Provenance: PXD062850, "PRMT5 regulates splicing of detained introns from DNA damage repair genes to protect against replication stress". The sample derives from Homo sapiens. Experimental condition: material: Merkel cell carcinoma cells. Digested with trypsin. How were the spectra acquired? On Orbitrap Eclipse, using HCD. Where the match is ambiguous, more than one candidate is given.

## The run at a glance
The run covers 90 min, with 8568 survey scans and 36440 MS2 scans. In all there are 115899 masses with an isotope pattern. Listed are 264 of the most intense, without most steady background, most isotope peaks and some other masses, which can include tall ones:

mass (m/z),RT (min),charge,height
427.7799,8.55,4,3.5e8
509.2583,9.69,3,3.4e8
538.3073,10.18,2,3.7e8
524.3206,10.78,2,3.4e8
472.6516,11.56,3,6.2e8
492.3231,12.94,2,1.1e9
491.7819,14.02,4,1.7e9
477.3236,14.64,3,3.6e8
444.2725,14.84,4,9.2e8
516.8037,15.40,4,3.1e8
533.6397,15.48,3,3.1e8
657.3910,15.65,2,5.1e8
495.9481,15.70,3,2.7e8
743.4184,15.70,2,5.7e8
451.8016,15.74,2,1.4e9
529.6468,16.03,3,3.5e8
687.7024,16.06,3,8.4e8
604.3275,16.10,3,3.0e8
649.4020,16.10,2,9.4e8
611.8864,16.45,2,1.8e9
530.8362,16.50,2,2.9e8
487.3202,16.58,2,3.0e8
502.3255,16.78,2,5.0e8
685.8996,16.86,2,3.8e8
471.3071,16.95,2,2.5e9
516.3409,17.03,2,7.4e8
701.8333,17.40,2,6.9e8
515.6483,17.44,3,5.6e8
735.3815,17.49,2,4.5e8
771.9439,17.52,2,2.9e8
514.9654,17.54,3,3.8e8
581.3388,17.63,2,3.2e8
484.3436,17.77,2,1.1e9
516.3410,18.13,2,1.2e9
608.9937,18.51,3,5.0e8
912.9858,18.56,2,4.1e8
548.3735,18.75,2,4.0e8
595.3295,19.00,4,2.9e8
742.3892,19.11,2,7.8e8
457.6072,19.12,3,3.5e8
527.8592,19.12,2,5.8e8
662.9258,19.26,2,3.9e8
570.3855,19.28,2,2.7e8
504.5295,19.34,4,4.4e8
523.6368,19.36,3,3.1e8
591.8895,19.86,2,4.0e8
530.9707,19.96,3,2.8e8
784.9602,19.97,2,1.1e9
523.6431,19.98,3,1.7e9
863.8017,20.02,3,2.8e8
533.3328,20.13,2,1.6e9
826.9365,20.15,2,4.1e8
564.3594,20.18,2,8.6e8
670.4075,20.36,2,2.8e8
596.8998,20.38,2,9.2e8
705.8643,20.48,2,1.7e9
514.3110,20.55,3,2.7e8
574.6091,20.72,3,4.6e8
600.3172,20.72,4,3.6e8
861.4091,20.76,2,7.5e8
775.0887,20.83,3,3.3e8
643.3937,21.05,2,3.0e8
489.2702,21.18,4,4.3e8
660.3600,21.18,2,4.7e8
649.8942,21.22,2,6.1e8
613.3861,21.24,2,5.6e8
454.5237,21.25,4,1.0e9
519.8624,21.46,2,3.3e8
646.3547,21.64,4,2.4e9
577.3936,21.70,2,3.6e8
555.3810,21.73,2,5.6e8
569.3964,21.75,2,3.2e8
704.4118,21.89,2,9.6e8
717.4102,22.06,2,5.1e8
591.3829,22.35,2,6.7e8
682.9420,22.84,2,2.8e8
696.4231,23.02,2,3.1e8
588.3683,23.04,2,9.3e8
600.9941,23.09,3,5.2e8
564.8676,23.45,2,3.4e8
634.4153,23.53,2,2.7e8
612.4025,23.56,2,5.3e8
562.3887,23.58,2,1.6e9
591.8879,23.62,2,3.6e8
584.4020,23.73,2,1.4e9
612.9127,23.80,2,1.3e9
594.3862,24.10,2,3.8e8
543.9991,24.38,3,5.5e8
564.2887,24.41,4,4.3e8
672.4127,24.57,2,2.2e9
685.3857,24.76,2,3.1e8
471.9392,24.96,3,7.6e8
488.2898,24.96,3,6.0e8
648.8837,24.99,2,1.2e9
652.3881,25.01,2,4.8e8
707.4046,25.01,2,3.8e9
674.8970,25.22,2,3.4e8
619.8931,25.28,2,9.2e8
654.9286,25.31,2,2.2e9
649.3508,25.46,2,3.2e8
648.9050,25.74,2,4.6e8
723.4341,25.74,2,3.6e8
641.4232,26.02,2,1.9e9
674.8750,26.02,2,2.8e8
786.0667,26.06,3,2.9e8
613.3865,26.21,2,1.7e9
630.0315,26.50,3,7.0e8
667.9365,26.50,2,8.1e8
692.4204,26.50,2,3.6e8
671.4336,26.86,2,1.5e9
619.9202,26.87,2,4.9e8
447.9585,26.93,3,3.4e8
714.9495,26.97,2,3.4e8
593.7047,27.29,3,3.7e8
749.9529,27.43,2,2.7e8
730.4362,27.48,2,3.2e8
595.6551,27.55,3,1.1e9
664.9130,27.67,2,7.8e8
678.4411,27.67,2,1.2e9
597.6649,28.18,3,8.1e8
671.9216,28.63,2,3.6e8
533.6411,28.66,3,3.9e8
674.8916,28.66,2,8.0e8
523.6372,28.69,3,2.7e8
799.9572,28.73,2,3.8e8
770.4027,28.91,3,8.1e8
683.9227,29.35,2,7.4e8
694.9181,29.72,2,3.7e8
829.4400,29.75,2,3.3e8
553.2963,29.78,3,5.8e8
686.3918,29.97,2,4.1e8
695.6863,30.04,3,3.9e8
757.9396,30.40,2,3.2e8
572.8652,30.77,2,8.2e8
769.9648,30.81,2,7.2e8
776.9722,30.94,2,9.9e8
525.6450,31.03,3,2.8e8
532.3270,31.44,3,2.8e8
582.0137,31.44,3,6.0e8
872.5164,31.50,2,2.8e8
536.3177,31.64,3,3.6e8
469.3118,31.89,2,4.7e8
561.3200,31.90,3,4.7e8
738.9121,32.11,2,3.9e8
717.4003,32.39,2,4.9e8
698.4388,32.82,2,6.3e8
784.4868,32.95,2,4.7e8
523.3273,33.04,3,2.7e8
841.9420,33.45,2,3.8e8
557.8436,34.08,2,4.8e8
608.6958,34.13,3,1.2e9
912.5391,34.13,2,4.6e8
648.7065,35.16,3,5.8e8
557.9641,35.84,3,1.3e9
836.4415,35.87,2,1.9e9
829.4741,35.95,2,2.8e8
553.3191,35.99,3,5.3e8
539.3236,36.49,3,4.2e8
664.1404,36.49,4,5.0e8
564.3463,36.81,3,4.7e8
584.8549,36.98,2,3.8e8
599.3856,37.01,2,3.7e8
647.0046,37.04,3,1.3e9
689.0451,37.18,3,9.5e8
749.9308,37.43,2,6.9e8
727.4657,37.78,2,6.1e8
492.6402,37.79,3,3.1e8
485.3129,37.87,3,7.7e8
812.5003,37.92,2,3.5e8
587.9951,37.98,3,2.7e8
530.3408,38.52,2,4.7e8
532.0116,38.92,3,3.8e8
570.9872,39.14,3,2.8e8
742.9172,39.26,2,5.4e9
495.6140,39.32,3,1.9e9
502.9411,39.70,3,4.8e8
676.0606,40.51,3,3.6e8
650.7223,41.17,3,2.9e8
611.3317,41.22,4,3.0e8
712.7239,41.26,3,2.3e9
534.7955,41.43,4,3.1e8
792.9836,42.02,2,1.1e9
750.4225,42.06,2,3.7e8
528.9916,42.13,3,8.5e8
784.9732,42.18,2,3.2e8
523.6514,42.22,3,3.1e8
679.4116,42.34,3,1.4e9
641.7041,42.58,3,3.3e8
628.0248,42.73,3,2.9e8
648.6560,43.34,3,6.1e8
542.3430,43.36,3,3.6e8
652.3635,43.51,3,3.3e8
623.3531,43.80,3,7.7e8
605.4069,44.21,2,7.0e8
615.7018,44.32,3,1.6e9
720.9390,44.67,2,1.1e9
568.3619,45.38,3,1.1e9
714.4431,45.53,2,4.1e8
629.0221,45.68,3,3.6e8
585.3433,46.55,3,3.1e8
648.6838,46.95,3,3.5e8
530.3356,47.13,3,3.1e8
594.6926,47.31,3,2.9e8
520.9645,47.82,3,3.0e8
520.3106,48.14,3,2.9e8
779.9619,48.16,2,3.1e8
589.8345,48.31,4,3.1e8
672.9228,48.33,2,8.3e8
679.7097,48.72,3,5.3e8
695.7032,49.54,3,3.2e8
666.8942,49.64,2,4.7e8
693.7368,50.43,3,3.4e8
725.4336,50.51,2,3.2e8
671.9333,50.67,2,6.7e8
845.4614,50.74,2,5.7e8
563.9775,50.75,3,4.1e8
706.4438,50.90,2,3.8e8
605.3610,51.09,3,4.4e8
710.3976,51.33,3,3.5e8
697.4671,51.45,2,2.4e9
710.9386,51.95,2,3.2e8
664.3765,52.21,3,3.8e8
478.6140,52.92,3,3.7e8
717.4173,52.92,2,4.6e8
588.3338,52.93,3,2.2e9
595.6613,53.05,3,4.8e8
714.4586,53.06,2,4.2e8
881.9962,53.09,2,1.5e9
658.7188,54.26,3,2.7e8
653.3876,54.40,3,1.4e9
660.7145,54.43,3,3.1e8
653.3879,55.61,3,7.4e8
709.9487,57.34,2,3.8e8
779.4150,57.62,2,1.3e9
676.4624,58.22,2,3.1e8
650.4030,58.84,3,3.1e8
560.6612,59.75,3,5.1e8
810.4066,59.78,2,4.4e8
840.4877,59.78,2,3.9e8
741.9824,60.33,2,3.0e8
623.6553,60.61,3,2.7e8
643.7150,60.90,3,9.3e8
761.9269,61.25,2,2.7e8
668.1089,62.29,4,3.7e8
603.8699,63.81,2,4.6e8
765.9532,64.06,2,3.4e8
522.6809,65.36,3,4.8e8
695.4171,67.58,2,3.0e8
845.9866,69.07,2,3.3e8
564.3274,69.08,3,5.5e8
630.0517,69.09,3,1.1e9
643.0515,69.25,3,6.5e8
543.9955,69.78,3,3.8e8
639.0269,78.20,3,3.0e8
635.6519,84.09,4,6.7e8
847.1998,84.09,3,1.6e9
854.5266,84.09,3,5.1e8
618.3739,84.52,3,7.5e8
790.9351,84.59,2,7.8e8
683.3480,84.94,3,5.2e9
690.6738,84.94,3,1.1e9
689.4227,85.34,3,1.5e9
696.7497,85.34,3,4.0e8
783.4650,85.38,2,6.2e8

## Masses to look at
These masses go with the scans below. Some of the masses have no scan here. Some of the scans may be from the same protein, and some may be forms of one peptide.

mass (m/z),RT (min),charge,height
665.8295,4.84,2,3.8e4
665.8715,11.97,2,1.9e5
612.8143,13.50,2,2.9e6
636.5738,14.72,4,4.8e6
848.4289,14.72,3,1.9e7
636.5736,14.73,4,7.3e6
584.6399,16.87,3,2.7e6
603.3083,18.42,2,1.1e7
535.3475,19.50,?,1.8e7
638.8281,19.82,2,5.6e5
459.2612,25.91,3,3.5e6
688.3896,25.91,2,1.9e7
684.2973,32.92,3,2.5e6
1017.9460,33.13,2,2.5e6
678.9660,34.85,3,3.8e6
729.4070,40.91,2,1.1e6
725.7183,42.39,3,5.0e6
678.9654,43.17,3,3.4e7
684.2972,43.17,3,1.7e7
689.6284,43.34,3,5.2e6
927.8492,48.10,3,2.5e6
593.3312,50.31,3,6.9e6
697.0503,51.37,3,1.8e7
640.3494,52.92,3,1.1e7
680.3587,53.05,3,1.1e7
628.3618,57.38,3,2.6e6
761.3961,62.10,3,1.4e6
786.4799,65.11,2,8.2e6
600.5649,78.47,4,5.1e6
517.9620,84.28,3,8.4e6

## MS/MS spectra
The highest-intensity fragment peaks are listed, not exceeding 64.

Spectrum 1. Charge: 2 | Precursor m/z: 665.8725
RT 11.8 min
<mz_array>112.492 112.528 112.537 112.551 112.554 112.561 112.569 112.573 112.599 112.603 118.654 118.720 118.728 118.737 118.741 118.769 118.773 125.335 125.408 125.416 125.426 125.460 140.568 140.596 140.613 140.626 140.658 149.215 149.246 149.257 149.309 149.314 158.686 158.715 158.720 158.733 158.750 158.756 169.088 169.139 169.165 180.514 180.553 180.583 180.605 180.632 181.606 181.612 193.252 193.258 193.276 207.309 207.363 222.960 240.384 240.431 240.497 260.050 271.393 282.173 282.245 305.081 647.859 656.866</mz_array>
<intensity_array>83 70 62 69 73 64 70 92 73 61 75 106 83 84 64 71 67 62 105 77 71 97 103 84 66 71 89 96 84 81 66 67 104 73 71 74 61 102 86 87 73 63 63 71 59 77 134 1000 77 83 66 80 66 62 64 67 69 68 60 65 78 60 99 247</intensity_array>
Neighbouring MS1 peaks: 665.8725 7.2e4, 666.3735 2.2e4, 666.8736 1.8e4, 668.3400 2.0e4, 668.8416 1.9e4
Assignment: unknown

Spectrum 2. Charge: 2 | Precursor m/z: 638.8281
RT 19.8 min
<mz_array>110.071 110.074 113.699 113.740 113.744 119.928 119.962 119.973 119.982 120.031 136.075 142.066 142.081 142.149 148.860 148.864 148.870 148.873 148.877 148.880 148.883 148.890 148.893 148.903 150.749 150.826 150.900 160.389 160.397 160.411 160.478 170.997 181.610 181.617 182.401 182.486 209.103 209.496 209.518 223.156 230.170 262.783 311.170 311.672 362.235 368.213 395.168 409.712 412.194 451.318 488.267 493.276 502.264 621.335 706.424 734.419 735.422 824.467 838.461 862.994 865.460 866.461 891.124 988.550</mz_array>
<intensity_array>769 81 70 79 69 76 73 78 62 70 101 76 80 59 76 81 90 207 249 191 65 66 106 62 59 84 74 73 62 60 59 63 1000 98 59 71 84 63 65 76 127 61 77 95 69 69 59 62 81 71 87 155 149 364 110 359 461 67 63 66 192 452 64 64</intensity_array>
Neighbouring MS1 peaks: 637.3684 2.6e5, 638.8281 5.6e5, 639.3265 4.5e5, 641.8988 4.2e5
Assignment: (tmtpro)-GMQLMHANA
Probability correct: 0.98
Peak annotations: 110.071 immonium H; 362.235 b1; 395.168 y4-NH3; 412.194 y4; 493.276 b2; 621.335 b3; 706.424 a4; 734.419 b4; 865.460 b5

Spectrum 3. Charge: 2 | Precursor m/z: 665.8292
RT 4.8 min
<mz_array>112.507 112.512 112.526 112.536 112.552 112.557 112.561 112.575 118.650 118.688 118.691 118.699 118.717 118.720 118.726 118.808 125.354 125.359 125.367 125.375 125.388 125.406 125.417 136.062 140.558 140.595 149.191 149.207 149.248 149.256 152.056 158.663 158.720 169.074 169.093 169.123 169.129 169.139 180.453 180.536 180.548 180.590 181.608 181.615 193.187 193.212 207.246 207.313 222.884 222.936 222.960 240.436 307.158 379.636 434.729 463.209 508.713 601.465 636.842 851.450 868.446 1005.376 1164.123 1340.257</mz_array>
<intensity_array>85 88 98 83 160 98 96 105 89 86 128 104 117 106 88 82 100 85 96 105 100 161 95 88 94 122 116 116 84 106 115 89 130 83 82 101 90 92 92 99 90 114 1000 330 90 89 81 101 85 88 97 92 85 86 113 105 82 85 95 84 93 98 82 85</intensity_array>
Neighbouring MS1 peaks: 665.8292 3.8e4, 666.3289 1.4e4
Assignment: not identified

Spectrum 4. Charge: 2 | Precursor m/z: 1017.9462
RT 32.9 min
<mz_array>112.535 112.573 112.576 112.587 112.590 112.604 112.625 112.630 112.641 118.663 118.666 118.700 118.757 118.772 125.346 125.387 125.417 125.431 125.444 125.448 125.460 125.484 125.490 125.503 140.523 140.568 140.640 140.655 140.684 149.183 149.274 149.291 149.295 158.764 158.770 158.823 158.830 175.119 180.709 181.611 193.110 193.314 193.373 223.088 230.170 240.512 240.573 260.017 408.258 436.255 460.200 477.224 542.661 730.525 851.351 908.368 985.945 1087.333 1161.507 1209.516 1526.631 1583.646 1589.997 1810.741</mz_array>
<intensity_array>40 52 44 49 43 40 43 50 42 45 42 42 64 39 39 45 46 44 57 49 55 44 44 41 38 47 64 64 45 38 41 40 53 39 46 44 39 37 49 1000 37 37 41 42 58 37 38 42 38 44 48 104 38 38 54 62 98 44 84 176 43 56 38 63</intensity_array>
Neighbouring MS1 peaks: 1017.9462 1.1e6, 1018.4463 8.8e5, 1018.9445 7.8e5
Assignment: (tmtpro)-M(ox)GGMEGPFGGGMENMGR
Probability correct: 0.65
Alternative assignments: (tmtpro)-MGGM(ox)EGPFGGGMENMGR (0.25)
These differ only in where the modification sits.
Peak annotations, taking the likeliest candidate: 175.119 y1; 460.200 y4-NH3; 477.224 y4; 851.351 y8; 908.368 y9; 985.945 precursor-CH4SO²⁺; 1209.516 y12; 1526.631 y15; 1583.646 y16

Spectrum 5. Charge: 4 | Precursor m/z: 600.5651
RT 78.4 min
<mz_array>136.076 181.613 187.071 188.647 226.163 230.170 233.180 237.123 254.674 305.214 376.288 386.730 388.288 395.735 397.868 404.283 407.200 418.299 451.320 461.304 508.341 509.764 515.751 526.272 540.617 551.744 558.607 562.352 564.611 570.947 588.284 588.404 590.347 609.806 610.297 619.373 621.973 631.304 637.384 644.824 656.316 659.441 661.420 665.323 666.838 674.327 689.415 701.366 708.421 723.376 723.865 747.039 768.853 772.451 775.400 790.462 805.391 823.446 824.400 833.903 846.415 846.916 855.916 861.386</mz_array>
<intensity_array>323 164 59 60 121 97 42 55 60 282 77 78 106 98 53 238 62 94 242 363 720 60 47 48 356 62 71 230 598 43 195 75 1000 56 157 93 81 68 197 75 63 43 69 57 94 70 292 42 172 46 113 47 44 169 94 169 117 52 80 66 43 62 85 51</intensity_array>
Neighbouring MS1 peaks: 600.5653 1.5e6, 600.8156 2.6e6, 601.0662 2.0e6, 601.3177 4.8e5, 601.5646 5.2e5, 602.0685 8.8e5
Assignment: (tmtpro)-VGEVTYVELLMDAEGK(tmtpro), carrying a calcium ion in place of two protons (+37.947 Da) at an undetermined site
Probability correct: 0.90
Peak annotations: 136.076 immonium Y; 187.071 internal-GE; 226.163 y1²⁺; 254.674 y2²⁺; 305.214 intact tag; 376.288 a1; 404.283 b1; 451.320 y1; 461.304 b2; 508.341 y2; 562.352 a3; 590.347 b3; 619.373 y3-H2O; 637.384 y3; 661.420 a4; 665.323 y9-H2O²⁺; 674.327 y9²⁺; 689.415 b4; 708.421 y4; 723.865 y10²⁺; 772.451 b5-H2O; 790.462 b5; 805.391 y11²⁺; 823.446 y5; 846.916 y12-H2O²⁺; 855.916 y12²⁺

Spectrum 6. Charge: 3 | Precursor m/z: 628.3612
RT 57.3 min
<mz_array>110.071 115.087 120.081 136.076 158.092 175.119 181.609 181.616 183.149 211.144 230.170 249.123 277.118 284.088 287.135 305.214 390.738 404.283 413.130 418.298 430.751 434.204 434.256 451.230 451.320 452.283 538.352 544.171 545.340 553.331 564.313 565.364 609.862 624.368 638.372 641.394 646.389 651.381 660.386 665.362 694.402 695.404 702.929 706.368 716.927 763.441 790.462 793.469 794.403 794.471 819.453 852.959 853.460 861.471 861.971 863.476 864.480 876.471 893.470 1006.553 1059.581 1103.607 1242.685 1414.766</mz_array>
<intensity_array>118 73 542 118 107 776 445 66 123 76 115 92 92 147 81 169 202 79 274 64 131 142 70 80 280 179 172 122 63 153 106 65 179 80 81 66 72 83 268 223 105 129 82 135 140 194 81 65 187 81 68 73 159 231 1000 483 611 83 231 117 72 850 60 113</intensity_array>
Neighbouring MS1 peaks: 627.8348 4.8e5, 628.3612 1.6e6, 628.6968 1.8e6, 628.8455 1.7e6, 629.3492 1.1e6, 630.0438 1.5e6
Assignment: (tmtpro)-FTARPLVETIFER
Probability correct: 0.99
Peak annotations: 120.081 immonium F; 158.092 y1-NH3; 175.119 y1; 183.149 internal-PL-CO; 211.144 internal-PL; 249.123 internal-FE-CO; 277.118 internal-FE; 287.135 y2-NH3; 305.214 intact tag; 390.738 b4²⁺; 430.751 b5-NH3²⁺; 434.204 y3-NH3; 451.230 y3; 452.283 b1; 545.340 b7²⁺; 553.331 b2; 564.313 y4; 609.862 b8²⁺; 624.368 b3; 651.381 b9-H2O²⁺; 660.386 b9²⁺; 665.362 y5; 716.927 b10²⁺; 763.441 b4-NH3; 790.462 b11²⁺; 794.403 y6; 893.470 y7; 1006.553 y8; 1103.607 y9; 1242.685 y10-NH3; 1414.766 y12-NH3

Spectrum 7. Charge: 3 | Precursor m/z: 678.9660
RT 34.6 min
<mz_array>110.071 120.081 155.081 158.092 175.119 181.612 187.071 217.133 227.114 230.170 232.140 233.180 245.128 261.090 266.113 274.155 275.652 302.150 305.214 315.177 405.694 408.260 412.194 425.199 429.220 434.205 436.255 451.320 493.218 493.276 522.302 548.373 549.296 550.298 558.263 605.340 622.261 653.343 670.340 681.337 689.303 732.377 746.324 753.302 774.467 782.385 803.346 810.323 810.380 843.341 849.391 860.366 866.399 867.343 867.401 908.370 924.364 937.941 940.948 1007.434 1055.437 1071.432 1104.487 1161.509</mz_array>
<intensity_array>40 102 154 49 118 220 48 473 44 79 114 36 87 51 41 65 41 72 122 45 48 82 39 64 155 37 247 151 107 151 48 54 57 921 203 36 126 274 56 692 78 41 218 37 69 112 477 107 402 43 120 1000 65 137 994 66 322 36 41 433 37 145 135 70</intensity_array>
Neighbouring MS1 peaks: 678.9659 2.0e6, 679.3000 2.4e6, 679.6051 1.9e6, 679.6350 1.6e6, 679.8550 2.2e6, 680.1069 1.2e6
Assignment: (tmtpro)-MGGMEGPFGGGMENM(ox)GR
Probability correct: 0.99
Peak annotations: 120.081 immonium F; 155.081 internal-GP; 158.092 y1-NH3; 175.119 y1; 187.071 internal-EG; 217.133 internal-PF-CO; 232.140 y2; 245.128 internal-PF; 261.090 internal-ME; 302.150 internal-GPF; 305.214 intact tag; 315.177 y3-CH4SO; 408.260 a1; 429.220 y4-CH4SO; 436.255 b1; 493.218 y4; 493.276 b2; 522.302 a3; 550.298 b3; 558.263 y5-CH4SO; 622.261 y5; 653.343 a4; 681.337 b4; 689.303 y6-CH4SO; 746.324 y7-CH4SO; 753.302 y6; 782.385 a5; 803.346 y8-CH4SO; 810.323 y7; 810.380 b5; 849.391 b6-H2O; 860.366 y9-CH4SO; 867.343 y8; 867.401 b6; 924.364 y9; 1007.434 y10-CH4SO; 1071.432 y10; 1104.487 y11-CH4SO; 1161.509 y12-CH4SO

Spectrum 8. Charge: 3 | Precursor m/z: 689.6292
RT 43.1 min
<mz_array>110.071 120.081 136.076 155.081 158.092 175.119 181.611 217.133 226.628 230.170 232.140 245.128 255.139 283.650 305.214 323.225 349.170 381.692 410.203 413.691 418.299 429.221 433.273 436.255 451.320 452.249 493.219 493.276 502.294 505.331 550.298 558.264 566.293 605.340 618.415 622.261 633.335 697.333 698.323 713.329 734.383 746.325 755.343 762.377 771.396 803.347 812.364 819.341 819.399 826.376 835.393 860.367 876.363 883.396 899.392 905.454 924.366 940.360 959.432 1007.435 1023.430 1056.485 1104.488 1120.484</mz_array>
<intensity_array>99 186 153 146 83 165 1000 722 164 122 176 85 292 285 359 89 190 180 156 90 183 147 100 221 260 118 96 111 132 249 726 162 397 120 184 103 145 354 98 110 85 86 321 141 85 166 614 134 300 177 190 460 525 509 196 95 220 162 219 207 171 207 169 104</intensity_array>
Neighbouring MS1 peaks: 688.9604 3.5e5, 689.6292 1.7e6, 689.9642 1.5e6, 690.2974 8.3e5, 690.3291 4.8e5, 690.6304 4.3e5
Assignment: (tmtpro)-M(ox)GGMEGPFGGGM(diox)ENMGR
Probability correct: 0.35
Alternative assignments: (tmtpro)-MGGM(ox)EGPFGGGM(diox)ENMGR (0.35); (tmtpro)-M(ox)GGMEGPFGGGMENM(diox)GR (0.20)
These differ only in where the modification sits.
Peak annotations, taking the likeliest candidate: 120.081 immonium F; 158.092 y1-NH3; 175.119 y1; 232.140 y2; 305.214 intact tag; 452.249 b1; 502.294 b3-CH4SO; 566.293 b3; 633.335 b4-CH4SO; 697.333 b4; 762.377 b5-CH4SO; 819.399 b6-CH4SO; 826.376 b5; 883.396 b6; 940.360 y9

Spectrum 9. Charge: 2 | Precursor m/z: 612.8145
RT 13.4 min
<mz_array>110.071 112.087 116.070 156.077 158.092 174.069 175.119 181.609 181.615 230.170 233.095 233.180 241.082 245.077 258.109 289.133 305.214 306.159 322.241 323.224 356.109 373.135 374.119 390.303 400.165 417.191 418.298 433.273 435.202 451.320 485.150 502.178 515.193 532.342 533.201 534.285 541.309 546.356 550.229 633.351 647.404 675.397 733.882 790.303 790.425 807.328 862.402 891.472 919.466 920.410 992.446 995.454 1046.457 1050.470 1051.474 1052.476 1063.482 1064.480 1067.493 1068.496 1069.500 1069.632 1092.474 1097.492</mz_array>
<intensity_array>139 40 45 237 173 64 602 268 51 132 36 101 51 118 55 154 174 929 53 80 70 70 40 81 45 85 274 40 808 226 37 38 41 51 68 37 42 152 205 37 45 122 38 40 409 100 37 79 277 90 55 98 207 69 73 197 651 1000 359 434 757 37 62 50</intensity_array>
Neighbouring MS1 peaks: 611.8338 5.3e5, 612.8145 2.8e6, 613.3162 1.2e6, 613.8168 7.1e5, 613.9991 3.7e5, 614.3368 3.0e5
Assignment: (tmtpro)-LQEDEMR
Probability correct: 0.99
Peak annotations: 112.087 immonium R-NH3; 158.092 y1-NH3; 175.119 y1; 245.077 internal-ED; 258.109 internal-QE; 289.133 y2-NH3; 305.214 intact tag; 306.159 y2; 356.109 internal-EDE-H2O; 373.135 internal-QED; 374.119 internal-EDE; 390.303 a1; 417.191 y3-H2O; 418.298 b1; 435.202 y3; 502.178 internal-QEDE; 533.201 y4-NH3; 546.356 b2; 550.229 y4; 647.404 a3; 675.397 b3; 790.303 y6-NH3; 790.425 b4; 807.328 y6; 891.472 a5; 919.466 b5

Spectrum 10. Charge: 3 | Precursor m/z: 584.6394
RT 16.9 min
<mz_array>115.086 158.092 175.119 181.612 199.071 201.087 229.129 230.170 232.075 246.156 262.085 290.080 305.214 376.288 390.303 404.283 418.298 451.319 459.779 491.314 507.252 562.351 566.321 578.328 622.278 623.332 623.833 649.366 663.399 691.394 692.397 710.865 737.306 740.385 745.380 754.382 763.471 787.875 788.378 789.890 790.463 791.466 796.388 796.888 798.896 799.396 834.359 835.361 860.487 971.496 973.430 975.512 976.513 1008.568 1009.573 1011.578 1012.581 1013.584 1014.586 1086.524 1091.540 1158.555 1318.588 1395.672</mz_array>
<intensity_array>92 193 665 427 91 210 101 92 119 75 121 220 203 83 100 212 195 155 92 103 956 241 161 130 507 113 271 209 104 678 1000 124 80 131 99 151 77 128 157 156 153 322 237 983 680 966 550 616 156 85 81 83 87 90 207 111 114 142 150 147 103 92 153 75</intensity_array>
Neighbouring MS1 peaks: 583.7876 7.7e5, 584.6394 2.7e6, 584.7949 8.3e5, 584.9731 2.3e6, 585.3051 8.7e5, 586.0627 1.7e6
Assignment: (tmtpro)-LC(cam)ALRPDDSSSAR
Probability correct: 0.99
Peak annotations: 158.092 y1-NH3; 175.119 y1; 229.129 y2-NH3; 246.156 y2; 305.214 intact tag; 390.303 a1; 418.298 b1; 459.779 b5²⁺; 507.252 y5; 578.328 b2; 622.278 y6; 623.332 b8²⁺; 649.366 b3; 737.306 y7; 834.359 y8; 973.430 y9-NH3; 1086.524 y10-NH3

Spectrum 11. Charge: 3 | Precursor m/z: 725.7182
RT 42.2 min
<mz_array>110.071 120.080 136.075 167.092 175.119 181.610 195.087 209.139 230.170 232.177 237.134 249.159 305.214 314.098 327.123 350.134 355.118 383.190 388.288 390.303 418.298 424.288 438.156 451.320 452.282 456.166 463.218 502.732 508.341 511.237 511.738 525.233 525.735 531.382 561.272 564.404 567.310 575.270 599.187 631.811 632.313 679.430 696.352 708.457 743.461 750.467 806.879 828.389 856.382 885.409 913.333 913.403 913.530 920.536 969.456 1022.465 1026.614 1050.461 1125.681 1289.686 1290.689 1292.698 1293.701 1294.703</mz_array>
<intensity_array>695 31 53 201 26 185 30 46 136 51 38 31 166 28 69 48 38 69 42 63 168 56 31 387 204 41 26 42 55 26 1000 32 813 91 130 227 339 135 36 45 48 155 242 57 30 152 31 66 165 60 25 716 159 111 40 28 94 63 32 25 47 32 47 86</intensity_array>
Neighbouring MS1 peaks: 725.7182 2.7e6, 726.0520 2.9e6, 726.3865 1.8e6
Assignment: (tmtpro)-FN(deam)EC(cam)GHVLYADIK(tmtpro)
Probability correct: 0.99
Peak annotations: 110.071 immonium H; 120.080 immonium F; 136.075 immonium Y; 167.092 internal-GH-CO; 195.087 internal-GH; 209.139 internal-HV-CO; 237.134 internal-HV; 305.214 intact tag; 350.134 internal-YAD; 355.118 internal-C(cam)GH; 424.288 a1; 451.320 y1; 452.282 b1; 463.218 internal-LYAD; 525.735 b6²⁺; 564.404 y2; 567.310 b2; 575.270 b7²⁺; 631.811 b8²⁺; 632.313 b8²⁺ M+1; 679.430 y3; 696.352 b3; 750.467 y4; 828.389 a4; 856.382 b4; 885.409 a5; 913.403 b5; 913.530 y5; 1022.465 a6; 1026.614 y6; 1050.461 b6; 1125.681 y7

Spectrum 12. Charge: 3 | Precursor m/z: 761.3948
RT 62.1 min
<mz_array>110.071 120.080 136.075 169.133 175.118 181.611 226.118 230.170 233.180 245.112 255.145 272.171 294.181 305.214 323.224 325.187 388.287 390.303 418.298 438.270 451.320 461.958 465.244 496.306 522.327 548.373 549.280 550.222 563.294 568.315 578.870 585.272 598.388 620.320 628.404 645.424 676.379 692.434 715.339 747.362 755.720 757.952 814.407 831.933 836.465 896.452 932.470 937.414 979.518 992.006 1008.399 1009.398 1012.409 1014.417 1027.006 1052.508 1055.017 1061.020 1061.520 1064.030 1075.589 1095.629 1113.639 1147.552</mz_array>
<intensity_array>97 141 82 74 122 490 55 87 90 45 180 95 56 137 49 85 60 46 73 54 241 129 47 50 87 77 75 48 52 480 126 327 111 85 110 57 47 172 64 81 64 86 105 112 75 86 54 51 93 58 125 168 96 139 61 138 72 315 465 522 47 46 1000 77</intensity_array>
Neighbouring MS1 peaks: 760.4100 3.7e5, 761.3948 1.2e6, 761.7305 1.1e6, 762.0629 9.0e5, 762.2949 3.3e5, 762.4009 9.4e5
Assignment: (tmtpro)-GEELGGGQDPVQLLSGFPR + a sodium ion in place of a proton (+21.982 Da) (site open)
Probability correct: 0.40
Alternative assignments: anything else (0.60)
Peak annotations: 120.080 immonium F; 175.118 y1; 255.145 y2-NH3; 272.171 y2; 305.214 intact tag; 325.187 internal-PVQ; 438.270 internal-PVQL; 563.294 y5; 620.320 b3; 676.379 y6; 755.720 precursor-NH3³⁺; 831.933 y16²⁺; 896.452 y17²⁺; 1095.629 y10-H2O; 1113.639 y10

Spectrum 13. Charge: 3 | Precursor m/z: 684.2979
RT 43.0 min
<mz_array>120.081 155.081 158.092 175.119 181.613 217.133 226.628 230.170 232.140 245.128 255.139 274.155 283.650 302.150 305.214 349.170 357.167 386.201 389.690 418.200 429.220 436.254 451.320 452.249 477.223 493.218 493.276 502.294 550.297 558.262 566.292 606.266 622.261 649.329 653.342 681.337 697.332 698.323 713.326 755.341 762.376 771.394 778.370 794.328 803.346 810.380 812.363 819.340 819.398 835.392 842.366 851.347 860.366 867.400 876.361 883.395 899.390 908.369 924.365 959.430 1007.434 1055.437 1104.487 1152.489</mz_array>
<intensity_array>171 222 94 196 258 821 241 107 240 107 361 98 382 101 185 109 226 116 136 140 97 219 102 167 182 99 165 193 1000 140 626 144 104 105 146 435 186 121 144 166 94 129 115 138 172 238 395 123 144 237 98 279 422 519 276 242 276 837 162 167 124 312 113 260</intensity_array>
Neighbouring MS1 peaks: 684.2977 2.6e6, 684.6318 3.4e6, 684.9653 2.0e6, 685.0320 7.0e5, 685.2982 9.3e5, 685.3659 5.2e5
Compared with scan 7, this peptide measures about 16.00 Da heavier. Recurring here: scan 7's y1 and y2. Moved by the same mass: that scan's b1 to 452.249, b3 to 566.292.
Assignment: (tmtpro)-M(ox)GGM(ox)EGPFGGGMENMGR
Probability correct: 0.99
Peak annotations: 120.081 immonium F; 158.092 y1-NH3; 175.119 y1; 232.140 y2; 302.150 internal-GPF; 305.214 intact tag; 452.249 b1; 477.223 y4; 502.294 b3-CH4SO; 566.292 b3; 606.266 y5; 649.329 b4-CH4SO; 713.326 b4; 778.370 b5-CH4SO; 794.328 y7; 835.392 b6-CH4SO; 842.366 b5; 851.347 y8; 899.390 b6; 908.369 y9; 1055.437 y10; 1152.489 y11

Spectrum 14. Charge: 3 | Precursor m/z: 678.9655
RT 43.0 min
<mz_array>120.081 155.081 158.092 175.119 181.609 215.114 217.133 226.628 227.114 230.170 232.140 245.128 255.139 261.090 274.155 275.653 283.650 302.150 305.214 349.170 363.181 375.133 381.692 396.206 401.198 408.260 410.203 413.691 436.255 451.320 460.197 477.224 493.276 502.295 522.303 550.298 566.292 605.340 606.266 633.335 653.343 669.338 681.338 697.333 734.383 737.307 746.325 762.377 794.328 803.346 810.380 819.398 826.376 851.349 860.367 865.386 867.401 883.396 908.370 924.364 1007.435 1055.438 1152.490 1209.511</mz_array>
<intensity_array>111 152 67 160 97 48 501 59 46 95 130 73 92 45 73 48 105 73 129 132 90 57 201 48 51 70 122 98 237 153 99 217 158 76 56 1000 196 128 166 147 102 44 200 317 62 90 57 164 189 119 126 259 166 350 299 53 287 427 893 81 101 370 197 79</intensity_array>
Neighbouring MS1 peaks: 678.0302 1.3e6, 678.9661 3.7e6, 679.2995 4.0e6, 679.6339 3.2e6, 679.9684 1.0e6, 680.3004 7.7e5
The same precursor as scan 7, but 8 min later. A modification may sit on another residue here, which would move the fragments between the two sites. Recurring here: scan 7's b1, b2, b3, y1 and y2.
Assignment: (tmtpro)-MGGM(ox)EGPFGGGMENMGR
Probability correct: 0.98
Peak annotations: 120.081 immonium F; 155.081 internal-GP; 158.092 y1-NH3; 175.119 y1; 215.114 y2-NH3; 217.133 internal-PF-CO; 232.140 y2; 245.128 internal-PF; 261.090 internal-ME; 302.150 internal-GPF; 305.214 intact tag; 363.181 y3; 375.133 internal-MEN; 408.260 a1; 436.255 b1; 460.197 y4-NH3; 477.224 y4; 493.276 b2; 522.303 a3; 550.298 b3; 606.266 y5; 633.335 b4-CH4SO; 669.338 a4; 697.333 b4; 737.307 y6; 762.377 b5-CH4SO; 794.328 y7; 819.398 b6-CH4SO; 826.376 b5; 851.349 y8; 865.386 b6-H2O; 883.396 b6; 908.370 y9; 1055.438 y10; 1152.490 y11; 1209.511 y12

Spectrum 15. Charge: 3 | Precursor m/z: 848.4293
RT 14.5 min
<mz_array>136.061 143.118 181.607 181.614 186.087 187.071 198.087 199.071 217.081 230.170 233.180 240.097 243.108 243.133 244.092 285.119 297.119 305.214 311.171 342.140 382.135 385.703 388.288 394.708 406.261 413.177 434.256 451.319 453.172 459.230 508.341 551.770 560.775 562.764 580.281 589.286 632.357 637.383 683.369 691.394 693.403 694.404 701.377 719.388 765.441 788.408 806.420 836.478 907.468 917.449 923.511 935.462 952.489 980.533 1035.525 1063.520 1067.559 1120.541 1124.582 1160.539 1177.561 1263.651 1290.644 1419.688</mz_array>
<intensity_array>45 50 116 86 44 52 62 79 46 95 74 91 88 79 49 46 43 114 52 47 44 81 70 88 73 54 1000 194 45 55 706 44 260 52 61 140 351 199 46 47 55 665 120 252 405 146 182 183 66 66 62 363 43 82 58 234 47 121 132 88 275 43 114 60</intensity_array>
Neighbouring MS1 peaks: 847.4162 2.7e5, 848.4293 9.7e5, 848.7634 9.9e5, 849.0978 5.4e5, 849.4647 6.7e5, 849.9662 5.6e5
Assignment: (tmtpro)-EPTSSEQGGLEGSGSAAGEGK(tmtpro)
Probability correct: 0.99
Peak annotations: 186.087 internal-QG; 187.071 internal-EG; 199.071 internal-SE-H2O; 217.081 internal-SE; 243.108 internal-QGG; 243.133 internal-LE; 244.092 internal-GEG; 305.214 intact tag; 406.261 a1; 434.256 b1; 451.319 y1; 508.341 y2; 632.357 b3; 637.383 y3; 691.394 a4; 694.404 y4; 701.377 b4-H2O; 719.388 b4; 765.441 y5; 788.408 b5-H2O; 806.420 b5; 836.478 y6; 907.468 a6; 917.449 b6-H2O; 923.511 y7; 935.462 b6; 980.533 y8; 1035.525 a7; 1063.520 b7; 1067.559 y9; 1120.541 b8; 1124.582 y10; 1160.539 b9-NH3; 1177.561 b9; 1290.644 b10; 1419.688 b11

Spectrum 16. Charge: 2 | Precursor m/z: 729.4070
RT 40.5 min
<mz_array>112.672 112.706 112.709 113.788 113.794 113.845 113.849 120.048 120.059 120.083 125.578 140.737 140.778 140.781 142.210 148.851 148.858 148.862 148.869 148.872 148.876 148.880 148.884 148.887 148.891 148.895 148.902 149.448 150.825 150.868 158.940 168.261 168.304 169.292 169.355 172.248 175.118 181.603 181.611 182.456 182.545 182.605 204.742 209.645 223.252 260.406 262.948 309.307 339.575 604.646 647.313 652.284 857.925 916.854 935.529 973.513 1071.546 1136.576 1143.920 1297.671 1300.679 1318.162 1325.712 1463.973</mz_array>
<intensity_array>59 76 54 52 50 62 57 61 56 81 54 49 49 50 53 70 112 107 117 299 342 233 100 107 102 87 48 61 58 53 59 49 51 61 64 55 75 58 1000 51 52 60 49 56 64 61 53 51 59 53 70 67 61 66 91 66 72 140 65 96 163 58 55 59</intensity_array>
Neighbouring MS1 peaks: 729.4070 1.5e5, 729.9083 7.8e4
Assignment: unassigned

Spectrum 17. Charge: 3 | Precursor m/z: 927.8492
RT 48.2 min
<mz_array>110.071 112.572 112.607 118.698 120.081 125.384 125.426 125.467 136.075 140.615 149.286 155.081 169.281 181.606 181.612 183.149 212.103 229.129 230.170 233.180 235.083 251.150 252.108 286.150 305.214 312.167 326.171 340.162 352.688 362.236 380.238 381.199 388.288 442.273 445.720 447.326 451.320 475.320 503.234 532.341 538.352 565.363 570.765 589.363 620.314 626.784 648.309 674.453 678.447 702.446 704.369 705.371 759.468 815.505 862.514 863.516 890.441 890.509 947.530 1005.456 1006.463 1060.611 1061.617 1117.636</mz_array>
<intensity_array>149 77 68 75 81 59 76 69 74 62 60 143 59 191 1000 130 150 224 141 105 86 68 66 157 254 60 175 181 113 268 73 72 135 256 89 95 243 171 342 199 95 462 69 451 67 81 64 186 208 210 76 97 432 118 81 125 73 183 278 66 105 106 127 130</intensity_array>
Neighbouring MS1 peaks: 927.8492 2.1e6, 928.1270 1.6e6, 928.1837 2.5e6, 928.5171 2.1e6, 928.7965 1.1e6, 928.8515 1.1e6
Assignment: (tmtpro)-GLGGIGMGLGPGGQPIDANHLNK(tmtpro)
Probability correct: 0.99
Peak annotations: 110.071 immonium H; 212.103 internal-GPG; 305.214 intact tag; 326.171 internal-PID; 340.162 internal-PGGQ; 362.236 b1; 447.326 a2; 451.320 y1; 475.320 b2; 532.341 b3; 565.363 y2; 589.363 b4; 648.309 internal-PIDANH; 674.453 a5; 678.447 y3; 702.446 b5; 759.468 b6; 815.505 y4; 862.514 a7; 890.509 b7; 947.530 b8; 1060.611 b9; 1061.617 b9 M+1; 1117.636 b10

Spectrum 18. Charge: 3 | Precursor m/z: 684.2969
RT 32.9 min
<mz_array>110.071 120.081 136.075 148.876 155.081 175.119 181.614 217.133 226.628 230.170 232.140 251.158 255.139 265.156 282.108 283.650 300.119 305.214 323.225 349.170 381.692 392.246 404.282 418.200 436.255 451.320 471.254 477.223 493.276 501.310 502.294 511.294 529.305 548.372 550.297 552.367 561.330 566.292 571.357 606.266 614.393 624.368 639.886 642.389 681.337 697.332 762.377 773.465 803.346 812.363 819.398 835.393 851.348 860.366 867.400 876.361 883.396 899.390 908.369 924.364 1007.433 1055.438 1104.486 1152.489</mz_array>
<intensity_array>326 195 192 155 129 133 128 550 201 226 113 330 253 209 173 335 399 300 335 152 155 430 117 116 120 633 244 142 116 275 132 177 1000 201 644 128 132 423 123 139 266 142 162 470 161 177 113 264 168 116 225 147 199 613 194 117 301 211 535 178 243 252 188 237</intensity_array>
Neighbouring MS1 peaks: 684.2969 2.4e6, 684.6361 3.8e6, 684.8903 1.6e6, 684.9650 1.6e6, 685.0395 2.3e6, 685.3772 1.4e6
Assignment: (tmtpro)-MGGM(ox)EGPFGGGM(ox)ENMGR
Probability correct: 0.40
Alternative assignments: (tmtpro)-M(ox)GGM(ox)EGPFGGGMENMGR (0.25); (tmtpro)-MGGM(ox)EGP(ox)FGGGMENMGR (0.20)
These differ only in where the modification sits.
Peak annotations, taking the likeliest candidate: 120.081 immonium F; 175.119 y1; 232.140 y2; 305.214 intact tag; 436.255 b1; 477.223 y4; 493.276 b2; 550.297 b3; 606.266 y5; 697.332 b4; 762.377 b5-CH4SO; 803.346 y8-CH4SO; 819.398 b6-CH4SO; 860.366 y9-CH4SO; 883.396 b6; 924.364 y9; 1007.433 y10-CH4SO; 1104.486 y11-CH4SO

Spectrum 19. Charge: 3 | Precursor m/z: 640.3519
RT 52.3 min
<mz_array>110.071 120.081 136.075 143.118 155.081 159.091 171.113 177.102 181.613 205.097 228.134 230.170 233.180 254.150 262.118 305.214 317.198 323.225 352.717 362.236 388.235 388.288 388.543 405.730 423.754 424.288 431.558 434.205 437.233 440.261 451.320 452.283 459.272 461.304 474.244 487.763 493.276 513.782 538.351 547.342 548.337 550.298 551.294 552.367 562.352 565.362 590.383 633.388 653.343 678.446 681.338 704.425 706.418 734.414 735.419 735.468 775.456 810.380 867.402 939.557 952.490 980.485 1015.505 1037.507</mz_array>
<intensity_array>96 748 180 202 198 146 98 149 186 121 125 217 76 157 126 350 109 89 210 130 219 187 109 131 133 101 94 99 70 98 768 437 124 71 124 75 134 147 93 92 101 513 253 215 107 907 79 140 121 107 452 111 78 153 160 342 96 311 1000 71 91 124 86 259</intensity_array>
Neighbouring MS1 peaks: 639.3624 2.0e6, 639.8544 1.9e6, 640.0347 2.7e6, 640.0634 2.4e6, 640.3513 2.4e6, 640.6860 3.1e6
Assignment: (tmtpro)-GMGMEGIGFGINK(tmtpro)
Probability correct: 0.99
Peak annotations: 120.081 immonium F; 143.118 internal-GI-CO; 171.113 internal-GI; 177.102 internal-GF-CO; 205.097 internal-GF; 228.134 internal-IN; 262.118 internal-GFG; 305.214 intact tag; 362.236 b1; 451.320 y1; 493.276 b2; 548.337 y2-NH3; 550.298 b3; 565.362 y2; 653.343 a4; 678.446 y3; 681.338 b4; 735.468 y4; 810.380 b5; 867.402 b6; 939.557 y6; 952.490 a7; 980.485 b7; 1037.507 b8

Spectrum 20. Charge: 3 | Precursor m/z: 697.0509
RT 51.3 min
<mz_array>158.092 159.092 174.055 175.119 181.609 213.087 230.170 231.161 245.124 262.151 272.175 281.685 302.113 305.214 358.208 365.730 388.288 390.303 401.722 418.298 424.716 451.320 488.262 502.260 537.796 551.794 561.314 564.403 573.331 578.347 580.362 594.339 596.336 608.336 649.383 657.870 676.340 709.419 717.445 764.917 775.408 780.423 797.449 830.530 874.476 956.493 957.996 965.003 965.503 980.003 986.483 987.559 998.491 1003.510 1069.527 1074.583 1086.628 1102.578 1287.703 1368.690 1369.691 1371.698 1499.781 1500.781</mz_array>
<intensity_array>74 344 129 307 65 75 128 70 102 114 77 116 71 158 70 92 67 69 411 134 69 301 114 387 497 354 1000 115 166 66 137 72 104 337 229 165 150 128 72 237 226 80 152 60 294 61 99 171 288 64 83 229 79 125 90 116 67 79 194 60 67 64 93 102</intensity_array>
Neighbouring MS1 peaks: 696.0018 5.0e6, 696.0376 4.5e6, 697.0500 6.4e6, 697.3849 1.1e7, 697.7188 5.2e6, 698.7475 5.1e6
Assignment: (tmtpro)-REPDSNVIVVDWLSR
Probability correct: 0.99
Peak annotations: 158.092 y1-NH3; 159.092 immonium W; 175.119 y1; 213.087 internal-PD; 231.161 b1²⁺; 245.124 y2-NH3; 262.151 y2; 302.113 internal-DW; 305.214 intact tag; 358.208 y3-NH3; 401.722 b4²⁺; 502.260 b6²⁺; 551.794 b7²⁺; 561.314 y4; 573.331 b2-NH3; 608.336 b8²⁺; 657.870 b9²⁺; 676.340 y5; 764.917 b11²⁺; 775.408 y6; 874.476 y7; 986.483 b6-NH3; 987.559 y8; 1003.510 b6; 1074.583 a7; 1086.628 y9; 1102.578 b7; 1287.703 y11; 1499.781 y13; 1500.781 y13 M+1

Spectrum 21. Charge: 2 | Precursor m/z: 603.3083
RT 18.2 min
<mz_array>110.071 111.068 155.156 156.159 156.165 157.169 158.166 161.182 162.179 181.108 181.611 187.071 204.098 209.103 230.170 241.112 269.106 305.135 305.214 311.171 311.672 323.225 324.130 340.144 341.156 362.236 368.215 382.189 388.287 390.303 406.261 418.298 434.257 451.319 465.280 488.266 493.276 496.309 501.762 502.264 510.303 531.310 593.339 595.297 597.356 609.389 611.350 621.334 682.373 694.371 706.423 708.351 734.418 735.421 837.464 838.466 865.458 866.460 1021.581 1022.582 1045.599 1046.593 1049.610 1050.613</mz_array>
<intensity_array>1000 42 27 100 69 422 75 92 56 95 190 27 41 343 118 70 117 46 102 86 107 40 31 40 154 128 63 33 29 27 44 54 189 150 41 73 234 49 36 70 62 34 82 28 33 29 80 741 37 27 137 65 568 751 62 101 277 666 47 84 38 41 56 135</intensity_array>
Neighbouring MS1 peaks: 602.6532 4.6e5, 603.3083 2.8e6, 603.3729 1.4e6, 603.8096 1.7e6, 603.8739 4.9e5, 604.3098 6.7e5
Compared with scan 2, this peptide measures about 71.04 Da lighter. Shared peaks include that scan's b1, b2, b3, b4 and b5. Moved by the same mass: scan 2's y4 to 341.156 (y3 here).
Assignment: (tmtpro)-GMQLMHAN
Probability correct: 0.98
Peak annotations: 110.071 immonium H; 187.071 y2-NH3; 204.098 y2; 305.214 intact tag; 324.130 y3-NH3; 340.144 internal-MHA; 341.156 y3; 362.236 b1; 382.189 internal-LMH; 465.280 a2; 493.276 b2; 501.762 b6²⁺; 593.339 a3; 621.334 b3; 706.423 a4; 734.418 b4; 837.464 a5; 865.458 b5

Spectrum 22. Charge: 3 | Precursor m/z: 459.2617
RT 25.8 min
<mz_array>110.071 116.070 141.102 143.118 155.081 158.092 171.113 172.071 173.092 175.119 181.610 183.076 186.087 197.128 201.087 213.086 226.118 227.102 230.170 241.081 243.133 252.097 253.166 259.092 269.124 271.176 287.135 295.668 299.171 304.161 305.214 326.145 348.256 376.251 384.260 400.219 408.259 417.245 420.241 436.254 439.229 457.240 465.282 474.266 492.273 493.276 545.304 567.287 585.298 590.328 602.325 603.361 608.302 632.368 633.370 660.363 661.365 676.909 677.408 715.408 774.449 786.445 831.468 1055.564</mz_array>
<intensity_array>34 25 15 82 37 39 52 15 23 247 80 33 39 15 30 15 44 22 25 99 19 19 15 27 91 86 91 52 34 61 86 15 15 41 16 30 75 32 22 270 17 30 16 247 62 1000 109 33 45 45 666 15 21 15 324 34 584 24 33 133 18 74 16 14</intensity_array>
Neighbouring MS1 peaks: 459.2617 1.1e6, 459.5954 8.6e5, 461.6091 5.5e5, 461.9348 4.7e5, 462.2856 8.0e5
Assignment: (tmtpro)-MGPALGAGIER
Probability correct: 0.99
Peak annotations: 143.118 internal-LG-CO; 155.081 internal-GP; 158.092 y1-NH3; 171.113 internal-LG; 175.119 y1; 186.087 internal-GAG; 226.118 internal-GPA; 243.133 internal-IE; 287.135 y2-NH3; 299.171 internal-LGAG; 304.161 y2; 305.214 intact tag; 400.219 y3-NH3; 408.259 a1; 417.245 y3; 436.254 b1; 457.240 y4-NH3; 465.282 a2; 474.266 y4; 493.276 b2; 545.304 y5; 585.298 y6-NH3; 590.328 b3; 602.325 y6; 633.370 a4; 661.365 b4; 715.408 y7; 774.449 b5; 786.445 y8; 831.468 b6

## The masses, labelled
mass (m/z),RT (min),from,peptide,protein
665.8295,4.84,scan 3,not assigned,-
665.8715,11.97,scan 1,not assigned,-
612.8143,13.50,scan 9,(tmtpro)-LQEDEMR,UBXN1
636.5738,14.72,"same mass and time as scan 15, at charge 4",(tmtpro)-EPTSSEQGGLEGSGSAAGEGK(tmtpro),UBXN1
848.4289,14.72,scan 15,(tmtpro)-EPTSSEQGGLEGSGSAAGEGK(tmtpro),UBXN1
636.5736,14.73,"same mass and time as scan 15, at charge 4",(tmtpro)-EPTSSEQGGLEGSGSAAGEGK(tmtpro),UBXN1
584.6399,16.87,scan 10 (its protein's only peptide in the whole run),(tmtpro)-LC(cam)ALRPDDSSSAR,HEATR6 (rests on one peptide)
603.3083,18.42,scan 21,(tmtpro)-GMQLMHAN,IFI30
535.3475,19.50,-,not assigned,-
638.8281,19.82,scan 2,(tmtpro)-GMQLMHANA,IFI30
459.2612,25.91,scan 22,(tmtpro)-MGPALGAGIER,HNRNPM
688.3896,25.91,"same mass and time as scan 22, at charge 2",(tmtpro)-MGPALGAGIER,HNRNPM
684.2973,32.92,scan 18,(tmtpro)-MGGM(ox)EGPFGGGM(ox)ENMGR (site uncertain),HNRNPM
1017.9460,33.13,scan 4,(tmtpro)-M(ox)GGMEGPFGGGMENMGR (site uncertain),HNRNPM
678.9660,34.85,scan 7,(tmtpro)-MGGMEGPFGGGMENM(ox)GR,HNRNPM
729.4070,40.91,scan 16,not assigned,-
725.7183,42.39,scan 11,(tmtpro)-FN(deam)EC(cam)GHVLYADIK(tmtpro),HNRNPM
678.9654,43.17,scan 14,(tmtpro)-MGGM(ox)EGPFGGGMENMGR,HNRNPM
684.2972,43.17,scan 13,(tmtpro)-M(ox)GGM(ox)EGPFGGGMENMGR,HNRNPM
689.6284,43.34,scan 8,(tmtpro)-M(ox)GGMEGPFGGGM(diox)ENMGR (site uncertain),HNRNPM
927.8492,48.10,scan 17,(tmtpro)-GLGGIGMGLGPGGQPIDANHLNK(tmtpro),HNRNPM
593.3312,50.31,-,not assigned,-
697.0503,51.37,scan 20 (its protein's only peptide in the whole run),(tmtpro)-REPDSNVIVVDWLSR,LPL (rests on one peptide)
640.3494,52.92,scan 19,(tmtpro)-GMGMEGIGFGINK(tmtpro),HNRNPM
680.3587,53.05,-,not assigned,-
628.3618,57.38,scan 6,(tmtpro)-FTARPLVETIFER,KIF2A
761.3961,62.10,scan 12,(tmtpro)-GEELGGGQDPVQLLSGFPR with a sodium ion in place of a proton (+21.982 Da); the site is not settled (only a guess),"UBXN1, if the peptide is right"
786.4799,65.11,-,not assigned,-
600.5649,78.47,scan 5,(tmtpro)-VGEVTYVELLMDAEGK(tmtpro) with a calcium ion in place of two protons (+37.947 Da); the site is not settled,HNRNPM
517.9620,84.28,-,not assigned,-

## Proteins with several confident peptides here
- Scans 2 and 21: 2 peptides of Gamma-interferon-inducible lysosomal thiol reductase (IFI30, P13284). These scans cover residues 184-192 of its 250 residues.
- Scans 4, 5, 7, 8, 11, 13, 14, 17, 18, 19 and 22: 6 peptides of Heterogeneous nuclear ribonucleoprotein M (HNRNPM, P52272). These scans cover residues 95-110, 300-322, 333-362, 596-606 and 673-685 of its 730 residues.
- Scans 9 and 15: 2 peptides of UBX domain-containing protein 1 (UBXN1, Q04323). These scans cover residues 63-83 and 138-144 of its 297 residues. Scan 12 may belong here too.